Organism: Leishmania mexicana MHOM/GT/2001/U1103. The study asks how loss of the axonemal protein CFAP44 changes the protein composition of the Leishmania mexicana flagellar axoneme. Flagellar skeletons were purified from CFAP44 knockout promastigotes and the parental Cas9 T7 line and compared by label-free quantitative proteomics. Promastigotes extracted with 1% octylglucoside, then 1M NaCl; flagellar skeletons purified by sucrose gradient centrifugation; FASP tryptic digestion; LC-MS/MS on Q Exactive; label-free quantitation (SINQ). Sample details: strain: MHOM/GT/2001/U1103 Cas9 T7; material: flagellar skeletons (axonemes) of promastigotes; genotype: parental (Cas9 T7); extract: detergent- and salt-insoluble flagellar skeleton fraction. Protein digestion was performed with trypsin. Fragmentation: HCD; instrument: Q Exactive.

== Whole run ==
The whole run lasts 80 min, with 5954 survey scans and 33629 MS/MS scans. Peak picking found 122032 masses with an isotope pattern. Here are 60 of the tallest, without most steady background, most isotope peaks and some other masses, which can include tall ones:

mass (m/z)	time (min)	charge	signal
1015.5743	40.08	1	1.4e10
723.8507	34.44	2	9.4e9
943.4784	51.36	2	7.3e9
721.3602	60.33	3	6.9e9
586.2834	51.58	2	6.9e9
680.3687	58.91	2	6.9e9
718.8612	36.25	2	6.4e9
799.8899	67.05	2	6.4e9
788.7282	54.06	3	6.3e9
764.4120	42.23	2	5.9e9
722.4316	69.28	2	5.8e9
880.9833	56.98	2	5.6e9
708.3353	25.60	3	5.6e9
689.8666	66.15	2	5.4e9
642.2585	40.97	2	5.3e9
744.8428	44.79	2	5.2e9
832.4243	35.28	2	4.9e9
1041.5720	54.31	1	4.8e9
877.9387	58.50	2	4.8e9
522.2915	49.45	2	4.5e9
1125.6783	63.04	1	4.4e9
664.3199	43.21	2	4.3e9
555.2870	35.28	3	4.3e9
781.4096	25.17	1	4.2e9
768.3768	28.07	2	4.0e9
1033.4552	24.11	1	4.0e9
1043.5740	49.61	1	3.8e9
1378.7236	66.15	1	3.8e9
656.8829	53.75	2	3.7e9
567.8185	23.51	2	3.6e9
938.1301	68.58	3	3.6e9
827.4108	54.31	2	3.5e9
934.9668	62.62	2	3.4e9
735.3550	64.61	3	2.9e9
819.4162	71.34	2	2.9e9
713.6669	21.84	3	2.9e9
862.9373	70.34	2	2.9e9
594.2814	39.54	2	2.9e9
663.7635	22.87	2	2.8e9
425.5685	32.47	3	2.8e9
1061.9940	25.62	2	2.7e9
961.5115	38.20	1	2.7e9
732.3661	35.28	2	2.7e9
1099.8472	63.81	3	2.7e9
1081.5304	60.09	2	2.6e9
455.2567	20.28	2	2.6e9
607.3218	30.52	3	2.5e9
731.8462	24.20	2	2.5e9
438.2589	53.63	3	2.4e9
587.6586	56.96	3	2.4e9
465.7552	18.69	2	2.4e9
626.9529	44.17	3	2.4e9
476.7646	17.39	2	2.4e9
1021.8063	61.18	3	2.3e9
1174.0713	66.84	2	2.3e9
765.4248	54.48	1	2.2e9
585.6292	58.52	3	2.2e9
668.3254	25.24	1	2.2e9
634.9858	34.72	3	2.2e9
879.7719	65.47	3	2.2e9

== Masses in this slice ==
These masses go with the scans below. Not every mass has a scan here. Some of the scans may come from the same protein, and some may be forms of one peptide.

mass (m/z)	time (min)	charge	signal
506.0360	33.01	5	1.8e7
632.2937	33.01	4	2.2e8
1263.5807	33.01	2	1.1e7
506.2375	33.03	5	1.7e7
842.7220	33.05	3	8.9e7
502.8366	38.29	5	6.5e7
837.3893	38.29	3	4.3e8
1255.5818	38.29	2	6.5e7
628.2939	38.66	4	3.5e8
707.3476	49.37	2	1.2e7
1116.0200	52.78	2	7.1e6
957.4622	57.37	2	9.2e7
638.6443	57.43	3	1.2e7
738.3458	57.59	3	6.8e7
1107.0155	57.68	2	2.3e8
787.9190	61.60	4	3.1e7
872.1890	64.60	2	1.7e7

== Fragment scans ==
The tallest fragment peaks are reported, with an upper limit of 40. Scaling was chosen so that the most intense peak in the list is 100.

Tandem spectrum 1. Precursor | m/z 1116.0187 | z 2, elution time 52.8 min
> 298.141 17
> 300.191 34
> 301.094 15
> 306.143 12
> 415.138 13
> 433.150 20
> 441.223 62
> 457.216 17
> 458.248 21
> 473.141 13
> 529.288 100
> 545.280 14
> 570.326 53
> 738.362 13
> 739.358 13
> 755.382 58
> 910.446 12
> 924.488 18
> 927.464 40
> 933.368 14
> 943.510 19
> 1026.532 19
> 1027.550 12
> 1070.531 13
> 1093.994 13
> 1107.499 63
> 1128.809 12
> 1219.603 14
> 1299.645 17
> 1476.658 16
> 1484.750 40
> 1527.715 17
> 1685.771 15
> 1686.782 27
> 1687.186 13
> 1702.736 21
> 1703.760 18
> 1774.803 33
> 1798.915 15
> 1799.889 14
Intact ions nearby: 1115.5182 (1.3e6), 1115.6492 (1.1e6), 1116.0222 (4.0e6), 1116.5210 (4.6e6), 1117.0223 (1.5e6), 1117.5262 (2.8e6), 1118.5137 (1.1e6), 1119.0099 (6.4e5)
Likeliest peptide: C(cam)RDGLTNN(deam)C(cam)IVTAPEAPWR
Confidence: very low
Lower-ranked matches: C(cam)RDGLTN(deam)NC(cam)IVTAPEAPWR - very low; C(cam)R(cit)DGLTNNC(cam)IVTAPEAPWR - very low
Protein: Flagellum targeting protein kharon1 (LMXM_36_5850, E9AU20), if the peptide is right
What each peak is under the best match: 458.248 y3 | 529.288 y4 | 755.382 y6 | 927.464 y8 | 1026.532 y9 | 1299.645 y11 | 1799.889 y16 | 1476.658 b13 | 1702.736 b15 | 441.223 y3-NH3 | 738.362 y6-NH3 | 910.446 y8-NH3 | 415.138 b3-NH3 | 1107.499 prec-NH3²⁺

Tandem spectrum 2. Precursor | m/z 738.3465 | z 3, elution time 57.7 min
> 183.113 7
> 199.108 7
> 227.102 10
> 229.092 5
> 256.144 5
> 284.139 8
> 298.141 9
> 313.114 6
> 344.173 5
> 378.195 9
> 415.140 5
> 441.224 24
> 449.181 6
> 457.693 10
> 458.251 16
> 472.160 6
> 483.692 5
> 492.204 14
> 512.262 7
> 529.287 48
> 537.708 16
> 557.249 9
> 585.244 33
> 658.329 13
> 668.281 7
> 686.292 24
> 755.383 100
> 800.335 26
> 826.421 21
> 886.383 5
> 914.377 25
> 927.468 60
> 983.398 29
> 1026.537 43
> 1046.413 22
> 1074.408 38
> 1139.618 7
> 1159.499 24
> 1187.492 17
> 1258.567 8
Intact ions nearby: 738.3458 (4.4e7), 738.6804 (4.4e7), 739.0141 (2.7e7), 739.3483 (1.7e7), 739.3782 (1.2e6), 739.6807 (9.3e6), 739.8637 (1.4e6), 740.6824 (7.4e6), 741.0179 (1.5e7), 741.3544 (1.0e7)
Likeliest peptide: C(pyrocam)RDGLTNNC(cam)IVTAPEAPWR
Confidence: medium
Protein: Flagellum targeting protein kharon1 (LMXM_36_5850, E9AU20), if the peptide is right
What each peak is: 458.251 y3 | 529.287 y4 | 658.329 y5 | 755.383 y6 | 378.195 y6²⁺ | 826.421 y7 | 927.468 y8 | 1026.537 y9 | 1139.618 y10 | 415.140 b3 | 472.160 b4 | 585.244 b5 | 686.292 b6 | 800.335 b7 | 914.377 b8 | 457.693 b8²⁺ | 1074.408 b9 | 537.708 b9²⁺ | 1187.492 b10 | 344.173 y2-NH3 | 441.224 y3-NH3 | 512.262 y4-NH3 | 668.281 b6-H2O | 449.181 b8-NH3²⁺ | 557.249 a5 | 886.383 a8 | 1046.413 a9 | 1159.499 a10 | 199.108 internal PE-CO | 227.102 internal PE | 229.092 internal NN | 256.144 internal PW-CO | 284.139 internal PW | 298.141 internal APE

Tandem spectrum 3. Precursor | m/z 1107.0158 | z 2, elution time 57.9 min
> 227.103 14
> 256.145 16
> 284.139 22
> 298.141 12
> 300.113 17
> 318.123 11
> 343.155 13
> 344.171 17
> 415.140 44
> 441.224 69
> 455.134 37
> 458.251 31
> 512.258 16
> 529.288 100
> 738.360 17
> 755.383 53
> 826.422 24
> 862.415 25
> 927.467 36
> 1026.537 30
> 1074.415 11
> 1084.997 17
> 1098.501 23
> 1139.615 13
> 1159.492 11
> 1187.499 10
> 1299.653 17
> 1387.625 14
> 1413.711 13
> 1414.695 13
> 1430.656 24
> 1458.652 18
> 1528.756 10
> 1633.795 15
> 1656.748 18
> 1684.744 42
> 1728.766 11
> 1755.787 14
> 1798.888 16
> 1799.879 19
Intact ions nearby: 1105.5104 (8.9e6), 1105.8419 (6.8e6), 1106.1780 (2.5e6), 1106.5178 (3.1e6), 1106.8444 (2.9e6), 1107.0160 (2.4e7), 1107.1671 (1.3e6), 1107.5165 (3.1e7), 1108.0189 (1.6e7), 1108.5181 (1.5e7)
Likeliest peptide: C(pyrocam)RDGLTNNC(cam)IVTAPEAPWR
Confidence: medium
Protein: Flagellum targeting protein kharon1 (LMXM_36_5850, E9AU20), if the peptide is right
What each peak is: 458.251 y3 | 529.288 y4 | 755.383 y6 | 826.422 y7 | 927.467 y8 | 1026.537 y9 | 1139.615 y10 | 1299.653 y11 | 1413.711 y12 | 1798.888 y16 | 300.113 b2 | 415.140 b3 | 1074.415 b9 | 1187.499 b10 | 1387.625 b12 | 1458.652 b13 | 1684.744 b15 | 1755.787 b16 | 344.171 y2-NH3 | 441.224 y3-NH3 | 512.258 y4-NH3 | 738.360 y6-NH3 | 455.134 b4-NH3 | 1430.656 a13 | 1656.748 a15 | 1098.501 prec-NH3²⁺ | 227.103 internal PE | 256.145 internal PW-CO | 284.139 internal PW | 298.141 internal APE | 1799.879 y16 M+1

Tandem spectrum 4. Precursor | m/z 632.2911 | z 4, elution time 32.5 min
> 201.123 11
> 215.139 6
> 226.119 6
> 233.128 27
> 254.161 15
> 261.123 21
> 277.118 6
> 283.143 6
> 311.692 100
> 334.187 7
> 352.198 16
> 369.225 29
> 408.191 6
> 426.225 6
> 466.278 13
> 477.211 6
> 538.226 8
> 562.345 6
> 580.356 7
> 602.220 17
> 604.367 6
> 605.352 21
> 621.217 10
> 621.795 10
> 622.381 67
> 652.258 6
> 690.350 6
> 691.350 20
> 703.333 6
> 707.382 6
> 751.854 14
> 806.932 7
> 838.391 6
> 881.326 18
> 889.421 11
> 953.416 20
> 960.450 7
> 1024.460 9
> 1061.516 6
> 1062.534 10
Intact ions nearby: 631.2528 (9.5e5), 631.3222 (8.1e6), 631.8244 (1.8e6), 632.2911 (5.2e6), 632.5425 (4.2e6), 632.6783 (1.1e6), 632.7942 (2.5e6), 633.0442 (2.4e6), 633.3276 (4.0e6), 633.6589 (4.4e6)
Likeliest peptide: ITHPQGGM(ox)DAPYFEDNDPRPPR
Confidence: high
Protein: Flagellum targeting protein kharon1 (LMXM_36_5850, E9AU20)
What each peak is: 369.225 y3 | 622.381 y5 | 311.692 y5²⁺ | 426.225 y7²⁺ | 621.795 y10²⁺ | 703.333 y11²⁺ | 751.854 y12²⁺ | 215.139 b2 | 352.198 b3 | 691.350 b7 | 838.391 b8 | 953.416 b9 | 477.211 b9²⁺ | 1024.460 b10 | 254.161 y2-H2O | 605.352 y5-NH3 | 334.187 b3-H2O | 889.421 b9-CH4SO | 960.450 b10-CH4SO | 226.119 internal PQ | 233.128 internal PY-CO | 261.123 internal PY | 277.118 internal FE | 283.143 internal PQG | 408.191 internal PYF | 602.220 internal PQGGM(ox)D | 652.258 internal PYFED

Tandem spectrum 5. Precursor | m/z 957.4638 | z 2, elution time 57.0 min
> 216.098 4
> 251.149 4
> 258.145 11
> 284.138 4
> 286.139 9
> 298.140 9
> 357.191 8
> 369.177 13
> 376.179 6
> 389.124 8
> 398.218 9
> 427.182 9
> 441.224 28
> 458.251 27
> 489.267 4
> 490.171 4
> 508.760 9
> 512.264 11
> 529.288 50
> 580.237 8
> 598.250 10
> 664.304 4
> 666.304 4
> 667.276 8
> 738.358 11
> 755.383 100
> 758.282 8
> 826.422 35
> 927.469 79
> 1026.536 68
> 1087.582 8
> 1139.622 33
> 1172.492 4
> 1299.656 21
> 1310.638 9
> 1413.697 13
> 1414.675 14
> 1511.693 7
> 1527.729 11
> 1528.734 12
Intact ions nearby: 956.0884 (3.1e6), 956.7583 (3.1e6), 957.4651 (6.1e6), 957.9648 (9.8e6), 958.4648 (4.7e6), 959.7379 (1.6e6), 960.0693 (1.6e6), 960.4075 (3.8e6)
Likeliest peptide: DGLTNNC(cam)IVTAPEAPWR
Confidence: high
Protein: Flagellum targeting protein kharon1 (LMXM_36_5850, E9AU20)
What each peak is: 458.251 y3 | 529.288 y4 | 755.383 y6 | 826.422 y7 | 927.469 y8 | 1026.536 y9 | 1139.622 y10 | 1299.656 y11 | 1413.697 y12 | 1527.729 y13 | 286.139 b3 | 441.224 y3-NH3 | 512.264 y4-NH3 | 738.358 y6-NH3 | 369.177 b4-H2O | 598.250 b6-NH3 | 758.282 b7-NH3 | 258.145 a3 | 216.098 internal TN | 284.138 internal PW | 298.140 internal APE | 389.124 internal NNC(cam) | 490.171 internal TNNC(cam) | 1528.734 y13 M+1

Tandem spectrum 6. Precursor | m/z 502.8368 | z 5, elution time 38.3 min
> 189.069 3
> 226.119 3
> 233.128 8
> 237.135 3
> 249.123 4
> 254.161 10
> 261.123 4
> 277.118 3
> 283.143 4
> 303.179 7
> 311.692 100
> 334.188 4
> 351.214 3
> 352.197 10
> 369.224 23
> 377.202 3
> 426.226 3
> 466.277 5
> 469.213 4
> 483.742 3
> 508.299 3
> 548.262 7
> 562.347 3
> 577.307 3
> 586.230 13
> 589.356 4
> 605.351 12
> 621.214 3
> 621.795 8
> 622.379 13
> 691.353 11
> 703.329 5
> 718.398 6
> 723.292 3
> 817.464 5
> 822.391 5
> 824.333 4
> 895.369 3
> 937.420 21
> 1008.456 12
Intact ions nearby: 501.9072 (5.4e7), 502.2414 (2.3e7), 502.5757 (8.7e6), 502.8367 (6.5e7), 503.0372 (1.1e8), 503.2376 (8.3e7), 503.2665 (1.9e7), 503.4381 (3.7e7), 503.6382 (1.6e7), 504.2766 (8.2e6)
Against scan 4, the neutral mass is about 15.99 Da lighter. Shared peaks include that scan's b3, b7, y3, y5, y5²⁺, y7²⁺, y10²⁺ and y11²⁺. Moved by the same mass, divided by the ion's charge: that scan's b8 to 822.391, b9 to 937.420, b9²⁺ to 469.213, b10 to 1008.456.
Likeliest peptide: ITHPQGGMDAPYFEDNDPRPPR
Confidence: high
Protein: Flagellum targeting protein kharon1 (LMXM_36_5850, E9AU20)
What each peak is: 369.224 y3 | 622.379 y5 | 311.692 y5²⁺ | 426.226 y7²⁺ | 483.742 y8²⁺ | 548.262 y9²⁺ | 621.795 y10²⁺ | 703.329 y11²⁺ | 352.197 b3 | 577.307 b5 | 691.353 b7 | 822.391 b8 | 937.420 b9 | 469.213 b9²⁺ | 1008.456 b10 | 254.161 y2-H2O | 351.214 y3-H2O | 508.299 y4-NH3 | 605.351 y5-NH3 | 303.179 y5-NH3²⁺ | 334.188 b3-H2O | 189.069 internal GM | 226.119 internal PQ | 233.128 internal PY-CO | 249.123 internal FE-CO | 261.123 internal PY | 277.118 internal FE | 586.230 internal PQGGMD

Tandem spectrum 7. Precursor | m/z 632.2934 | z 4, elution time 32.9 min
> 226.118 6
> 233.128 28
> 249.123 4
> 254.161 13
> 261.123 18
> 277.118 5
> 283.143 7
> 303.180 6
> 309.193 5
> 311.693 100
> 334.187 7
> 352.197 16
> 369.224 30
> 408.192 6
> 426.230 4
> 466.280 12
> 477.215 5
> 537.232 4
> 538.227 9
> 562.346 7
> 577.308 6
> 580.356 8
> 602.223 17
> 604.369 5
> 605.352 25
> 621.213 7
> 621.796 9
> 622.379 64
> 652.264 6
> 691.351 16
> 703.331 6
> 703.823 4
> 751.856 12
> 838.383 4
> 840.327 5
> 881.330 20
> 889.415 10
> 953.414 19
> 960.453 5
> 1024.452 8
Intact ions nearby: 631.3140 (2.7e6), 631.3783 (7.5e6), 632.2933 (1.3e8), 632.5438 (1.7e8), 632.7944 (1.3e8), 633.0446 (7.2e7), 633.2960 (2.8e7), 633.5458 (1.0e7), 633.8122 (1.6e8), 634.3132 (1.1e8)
The same precursor as scan 4 and at about the same time. The peaks in common include scan 4's b10, y3, y5, y5²⁺, y7²⁺, y10²⁺, y11²⁺ and y12²⁺.
Likeliest peptide: ITHPQGGM(ox)DAPYFEDNDPRPPR
Confidence: high
Protein: Flagellum targeting protein kharon1 (LMXM_36_5850, E9AU20)
What each peak is: 369.224 y3 | 622.379 y5 | 311.693 y5²⁺ | 426.230 y7²⁺ | 621.796 y10²⁺ | 703.331 y11²⁺ | 751.856 y12²⁺ | 352.197 b3 | 577.308 b5 | 691.351 b7 | 838.383 b8 | 953.414 b9 | 477.215 b9²⁺ | 1024.452 b10 | 254.161 y2-H2O | 605.352 y5-NH3 | 303.180 y5-NH3²⁺ | 334.187 b3-H2O | 889.415 b9-CH4SO | 960.453 b10-CH4SO | 226.118 internal PQ | 233.128 internal PY-CO | 249.123 internal FE-CO | 261.123 internal PY | 277.118 internal FE | 283.143 internal PQG | 408.192 internal PYF | 537.232 internal PYFE | 602.223 internal PQGGM(ox)D | 652.264 internal PYFED

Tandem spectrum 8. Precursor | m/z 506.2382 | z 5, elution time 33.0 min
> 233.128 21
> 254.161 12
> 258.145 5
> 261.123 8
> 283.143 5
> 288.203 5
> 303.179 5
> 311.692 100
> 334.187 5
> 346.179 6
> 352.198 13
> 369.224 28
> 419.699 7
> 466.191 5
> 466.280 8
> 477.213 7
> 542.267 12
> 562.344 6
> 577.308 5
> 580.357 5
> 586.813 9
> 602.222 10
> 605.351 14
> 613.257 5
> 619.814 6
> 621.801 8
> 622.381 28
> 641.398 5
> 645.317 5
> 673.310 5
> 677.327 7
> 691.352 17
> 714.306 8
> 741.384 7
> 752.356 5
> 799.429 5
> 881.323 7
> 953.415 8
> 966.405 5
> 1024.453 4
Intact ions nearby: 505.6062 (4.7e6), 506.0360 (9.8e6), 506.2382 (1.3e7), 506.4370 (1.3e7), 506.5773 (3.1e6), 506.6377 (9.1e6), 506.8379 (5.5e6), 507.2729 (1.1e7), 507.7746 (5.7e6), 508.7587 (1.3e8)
Likeliest peptide: ITHPQGGM(ox)DAPYFEDNDPRPPR as its M+1 isotope
Confidence: fairly high
Protein: Flagellum targeting protein kharon1 (LMXM_36_5850, E9AU20)
What each peak is: 369.224 y3 | 622.381 y5 | 311.692 y5²⁺ | 621.801 y10²⁺ | 352.198 b3 | 577.308 b5 | 691.352 b7 | 346.179 b7²⁺ | 419.699 b8²⁺ | 953.415 b9 | 477.213 b9²⁺ | 1024.453 b10 | 254.161 y2-H2O | 605.351 y5-NH3 | 303.179 y5-NH3²⁺ | 334.187 b3-H2O | 233.128 internal PY-CO | 261.123 internal PY | 283.143 internal PQG | 602.222 internal PQGGM(ox)D

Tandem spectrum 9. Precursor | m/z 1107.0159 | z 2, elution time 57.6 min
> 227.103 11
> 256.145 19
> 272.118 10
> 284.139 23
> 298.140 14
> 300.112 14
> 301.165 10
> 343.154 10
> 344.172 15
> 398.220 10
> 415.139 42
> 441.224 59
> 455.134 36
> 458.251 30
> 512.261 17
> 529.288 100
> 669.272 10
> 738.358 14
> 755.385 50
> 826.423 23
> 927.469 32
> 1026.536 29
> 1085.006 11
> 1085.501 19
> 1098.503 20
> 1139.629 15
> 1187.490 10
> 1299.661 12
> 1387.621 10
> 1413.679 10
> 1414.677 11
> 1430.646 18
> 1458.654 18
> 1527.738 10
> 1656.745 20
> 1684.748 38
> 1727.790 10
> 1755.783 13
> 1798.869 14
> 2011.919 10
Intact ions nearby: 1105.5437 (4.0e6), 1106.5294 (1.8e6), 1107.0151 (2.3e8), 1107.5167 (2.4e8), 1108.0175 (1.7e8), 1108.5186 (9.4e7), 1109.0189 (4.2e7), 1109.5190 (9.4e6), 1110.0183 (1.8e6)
Relative to scan 5, the neutral mass is about 299.10 Da heavier. Recurring here: scan 5's y6, y7, y8, y9, y10, y11, y12 and y13.
Likeliest peptide: C(pyrocam)RDGLTNNC(cam)IVTAPEAPWR
Confidence: medium
Protein: Flagellum targeting protein kharon1 (LMXM_36_5850, E9AU20), if the peptide is right
What each peak is: 458.251 y3 | 529.288 y4 | 755.385 y6 | 826.423 y7 | 927.469 y8 | 1026.536 y9 | 1139.629 y10 | 1299.661 y11 | 1413.679 y12 | 1527.738 y13 | 1798.869 y16 | 300.112 b2 | 415.139 b3 | 1187.490 b10 | 1387.621 b12 | 1458.654 b13 | 1684.748 b15 | 1755.783 b16 | 344.172 y2-NH3 | 441.224 y3-NH3 | 512.261 y4-NH3 | 738.358 y6-NH3 | 455.134 b4-NH3 | 669.272 b6-NH3 | 272.118 a2 | 1430.646 a13 | 1656.745 a15 | 1727.790 a16 | 1098.503 prec-NH3²⁺ | 227.103 internal PE | 256.145 internal PW-CO | 284.139 internal PW | 298.140 internal APE | 1414.677 y12 M+1

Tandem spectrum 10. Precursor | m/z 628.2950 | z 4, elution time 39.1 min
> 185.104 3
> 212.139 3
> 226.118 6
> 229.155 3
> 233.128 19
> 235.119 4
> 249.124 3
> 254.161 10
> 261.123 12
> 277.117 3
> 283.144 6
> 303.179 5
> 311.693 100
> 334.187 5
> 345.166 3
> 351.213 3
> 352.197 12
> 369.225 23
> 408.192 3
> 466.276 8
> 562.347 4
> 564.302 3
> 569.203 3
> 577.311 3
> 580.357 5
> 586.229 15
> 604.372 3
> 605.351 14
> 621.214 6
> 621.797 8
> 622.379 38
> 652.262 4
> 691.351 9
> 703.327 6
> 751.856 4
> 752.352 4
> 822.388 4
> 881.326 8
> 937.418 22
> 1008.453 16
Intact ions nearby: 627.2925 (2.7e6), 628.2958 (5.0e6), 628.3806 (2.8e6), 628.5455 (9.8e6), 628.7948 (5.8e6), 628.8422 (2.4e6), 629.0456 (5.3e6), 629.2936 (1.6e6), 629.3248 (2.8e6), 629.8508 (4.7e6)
The same neutral mass as scan 6, in a different charge state. Recurring here: that scan's b8, b9, b10, y3, y5, y5²⁺, y10²⁺ and y11²⁺.
Likeliest peptide: ITHPQGGMDAPYFEDNDPRPPR
Confidence: fairly high
Protein: Flagellum targeting protein kharon1 (LMXM_36_5850, E9AU20)
What each peak is: 369.225 y3 | 622.379 y5 | 311.693 y5²⁺ | 621.797 y10²⁺ | 703.327 y11²⁺ | 751.856 y12²⁺ | 352.197 b3 | 577.311 b5 | 691.351 b7 | 822.388 b8 | 937.418 b9 | 1008.453 b10 | 254.161 y2-H2O | 351.213 y3-H2O | 605.351 y5-NH3 | 303.179 y5-NH3²⁺ | 334.187 b3-H2O | 226.118 internal PQ | 233.128 internal PY-CO | 235.119 internal HP | 249.124 internal FE-CO | 261.123 internal PY | 277.117 internal FE | 408.192 internal PYF | 586.229 internal PQGGMD | 652.262 internal PYFED | 752.352 y12²⁺ M+1

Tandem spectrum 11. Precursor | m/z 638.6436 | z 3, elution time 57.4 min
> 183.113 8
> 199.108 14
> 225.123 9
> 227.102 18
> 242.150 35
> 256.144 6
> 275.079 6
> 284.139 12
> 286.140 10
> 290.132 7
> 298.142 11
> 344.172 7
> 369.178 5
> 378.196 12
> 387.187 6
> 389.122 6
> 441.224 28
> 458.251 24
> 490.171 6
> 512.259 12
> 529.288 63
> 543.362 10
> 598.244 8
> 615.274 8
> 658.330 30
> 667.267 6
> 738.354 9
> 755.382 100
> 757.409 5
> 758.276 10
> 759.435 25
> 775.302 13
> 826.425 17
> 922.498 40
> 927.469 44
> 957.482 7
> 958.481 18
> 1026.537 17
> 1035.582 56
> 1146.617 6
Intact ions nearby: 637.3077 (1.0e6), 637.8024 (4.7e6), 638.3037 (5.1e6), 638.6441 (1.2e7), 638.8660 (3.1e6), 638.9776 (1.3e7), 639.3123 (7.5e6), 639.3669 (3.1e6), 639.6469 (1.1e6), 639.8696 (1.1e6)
Same neutral mass as scan 5, in a different charge state and at about the same time. Recurring here: scan 5's b3, y3, y4, y6, y7, y8 and y9.
Likeliest peptide: DGLTNNC(cam)IVTAPEAPWR
Confidence: high
Protein: Flagellum targeting protein kharon1 (LMXM_36_5850, E9AU20)
What each peak is: 458.251 y3 | 529.288 y4 | 658.330 y5 | 755.382 y6 | 378.196 y6²⁺ | 826.425 y7 | 927.469 y8 | 1026.537 y9 | 286.140 b3 | 387.187 b4 | 615.274 b6 | 775.302 b7 | 344.172 y2-NH3 | 441.224 y3-NH3 | 512.259 y4-NH3 | 738.354 y6-NH3 | 369.178 b4-H2O | 598.244 b6-NH3 | 758.276 b7-NH3 | 199.108 internal PE-CO | 227.102 internal PE | 256.144 internal PW-CO | 275.079 internal NC(cam) | 284.139 internal PW | 298.142 internal APE | 389.122 internal NNC(cam) | 490.171 internal TNNC(cam)
Probably mixed in: LQLYSEVVGLR [z=2] - 242.150 b2 | 543.362 y5 | 759.435 y7 | 922.498 y8 | 1035.582 y9

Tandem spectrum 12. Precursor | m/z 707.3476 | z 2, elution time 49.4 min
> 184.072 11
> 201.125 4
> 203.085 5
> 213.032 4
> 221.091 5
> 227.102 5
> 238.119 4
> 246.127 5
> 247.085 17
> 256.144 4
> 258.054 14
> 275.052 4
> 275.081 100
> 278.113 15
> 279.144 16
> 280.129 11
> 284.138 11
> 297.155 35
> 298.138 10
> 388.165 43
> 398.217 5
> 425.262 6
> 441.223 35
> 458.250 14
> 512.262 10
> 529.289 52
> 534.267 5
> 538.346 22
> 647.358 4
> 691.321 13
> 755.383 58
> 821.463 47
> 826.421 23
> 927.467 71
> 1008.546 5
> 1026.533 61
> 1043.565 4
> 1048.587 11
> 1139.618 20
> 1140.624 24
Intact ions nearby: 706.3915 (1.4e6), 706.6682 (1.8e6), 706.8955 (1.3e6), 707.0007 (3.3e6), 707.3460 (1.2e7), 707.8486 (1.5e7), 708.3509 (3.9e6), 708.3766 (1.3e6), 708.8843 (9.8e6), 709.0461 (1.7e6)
Relative to scan 11, this peptide measures about 500.23 Da lighter. The peaks in common include scan 11's y3, y4, y6, y7, y8 and y9. Moved by the same mass: that scan's b7 to 275.081 (b2 here).
Likeliest peptide: NC(cam)IVTAPEAPWR
Confidence: high
Protein: Flagellum targeting protein kharon1 (LMXM_36_5850, E9AU20)
What each peak is: 458.250 y3 | 529.289 y4 | 755.383 y6 | 826.421 y7 | 927.467 y8 | 1026.533 y9 | 1139.618 y10 | 275.081 b2 | 388.165 b3 | 441.223 y3-NH3 | 512.262 y4-NH3 | 258.054 b2-NH3 | 247.085 a2 | 201.125 internal VT | 227.102 internal PE | 256.144 internal PW-CO | 280.129 internal APE-H2O | 284.138 internal PW | 298.138 internal APE | 1140.624 y10 M+1

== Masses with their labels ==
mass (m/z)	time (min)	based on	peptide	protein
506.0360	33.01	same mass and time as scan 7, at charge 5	ITHPQGGM(ox)DAPYFEDNDPRPPR	Flagellum targeting protein kharon1 (E9AU20)
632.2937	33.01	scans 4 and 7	ITHPQGGM(ox)DAPYFEDNDPRPPR	Flagellum targeting protein kharon1 (E9AU20)
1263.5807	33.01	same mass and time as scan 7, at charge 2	ITHPQGGM(ox)DAPYFEDNDPRPPR	Flagellum targeting protein kharon1 (E9AU20)
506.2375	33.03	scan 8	ITHPQGGM(ox)DAPYFEDNDPRPPR as its M+1 isotope	Flagellum targeting protein kharon1 (E9AU20)
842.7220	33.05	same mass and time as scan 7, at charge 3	ITHPQGGM(ox)DAPYFEDNDPRPPR	Flagellum targeting protein kharon1 (E9AU20)
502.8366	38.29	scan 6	ITHPQGGMDAPYFEDNDPRPPR	Flagellum targeting protein kharon1 (E9AU20)
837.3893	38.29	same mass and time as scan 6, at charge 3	ITHPQGGMDAPYFEDNDPRPPR	Flagellum targeting protein kharon1 (E9AU20)
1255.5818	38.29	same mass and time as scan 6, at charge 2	ITHPQGGMDAPYFEDNDPRPPR	Flagellum targeting protein kharon1 (E9AU20)
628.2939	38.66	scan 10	ITHPQGGMDAPYFEDNDPRPPR	Flagellum targeting protein kharon1 (E9AU20)
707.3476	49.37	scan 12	NC(cam)IVTAPEAPWR	Flagellum targeting protein kharon1 (E9AU20)
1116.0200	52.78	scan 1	C(cam)RDGLTNN(deam)C(cam)IVTAPEAPWR (only a guess)	Flagellum targeting protein kharon1 (E9AU20), if the peptide is right
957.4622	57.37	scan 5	DGLTNNC(cam)IVTAPEAPWR	Flagellum targeting protein kharon1 (E9AU20)
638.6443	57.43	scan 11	DGLTNNC(cam)IVTAPEAPWR	Flagellum targeting protein kharon1 (E9AU20)
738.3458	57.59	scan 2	C(pyrocam)RDGLTNNC(cam)IVTAPEAPWR (uncertain)	Flagellum targeting protein kharon1 (E9AU20), if the peptide is right
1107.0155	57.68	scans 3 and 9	C(pyrocam)RDGLTNNC(cam)IVTAPEAPWR (uncertain)	Flagellum targeting protein kharon1 (E9AU20), if the peptide is right
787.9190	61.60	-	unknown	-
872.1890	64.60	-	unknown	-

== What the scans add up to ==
- Scans 4, 5, 6, 7, 8, 10, 11 and 12: 3 peptides of Flagellum targeting protein kharon1 (LMXM_36_5850, E9AU20). These scans cover residues 170-186 and 191-212 of its 520 residues. Scans 1, 2, 3 and 9 may belong here too.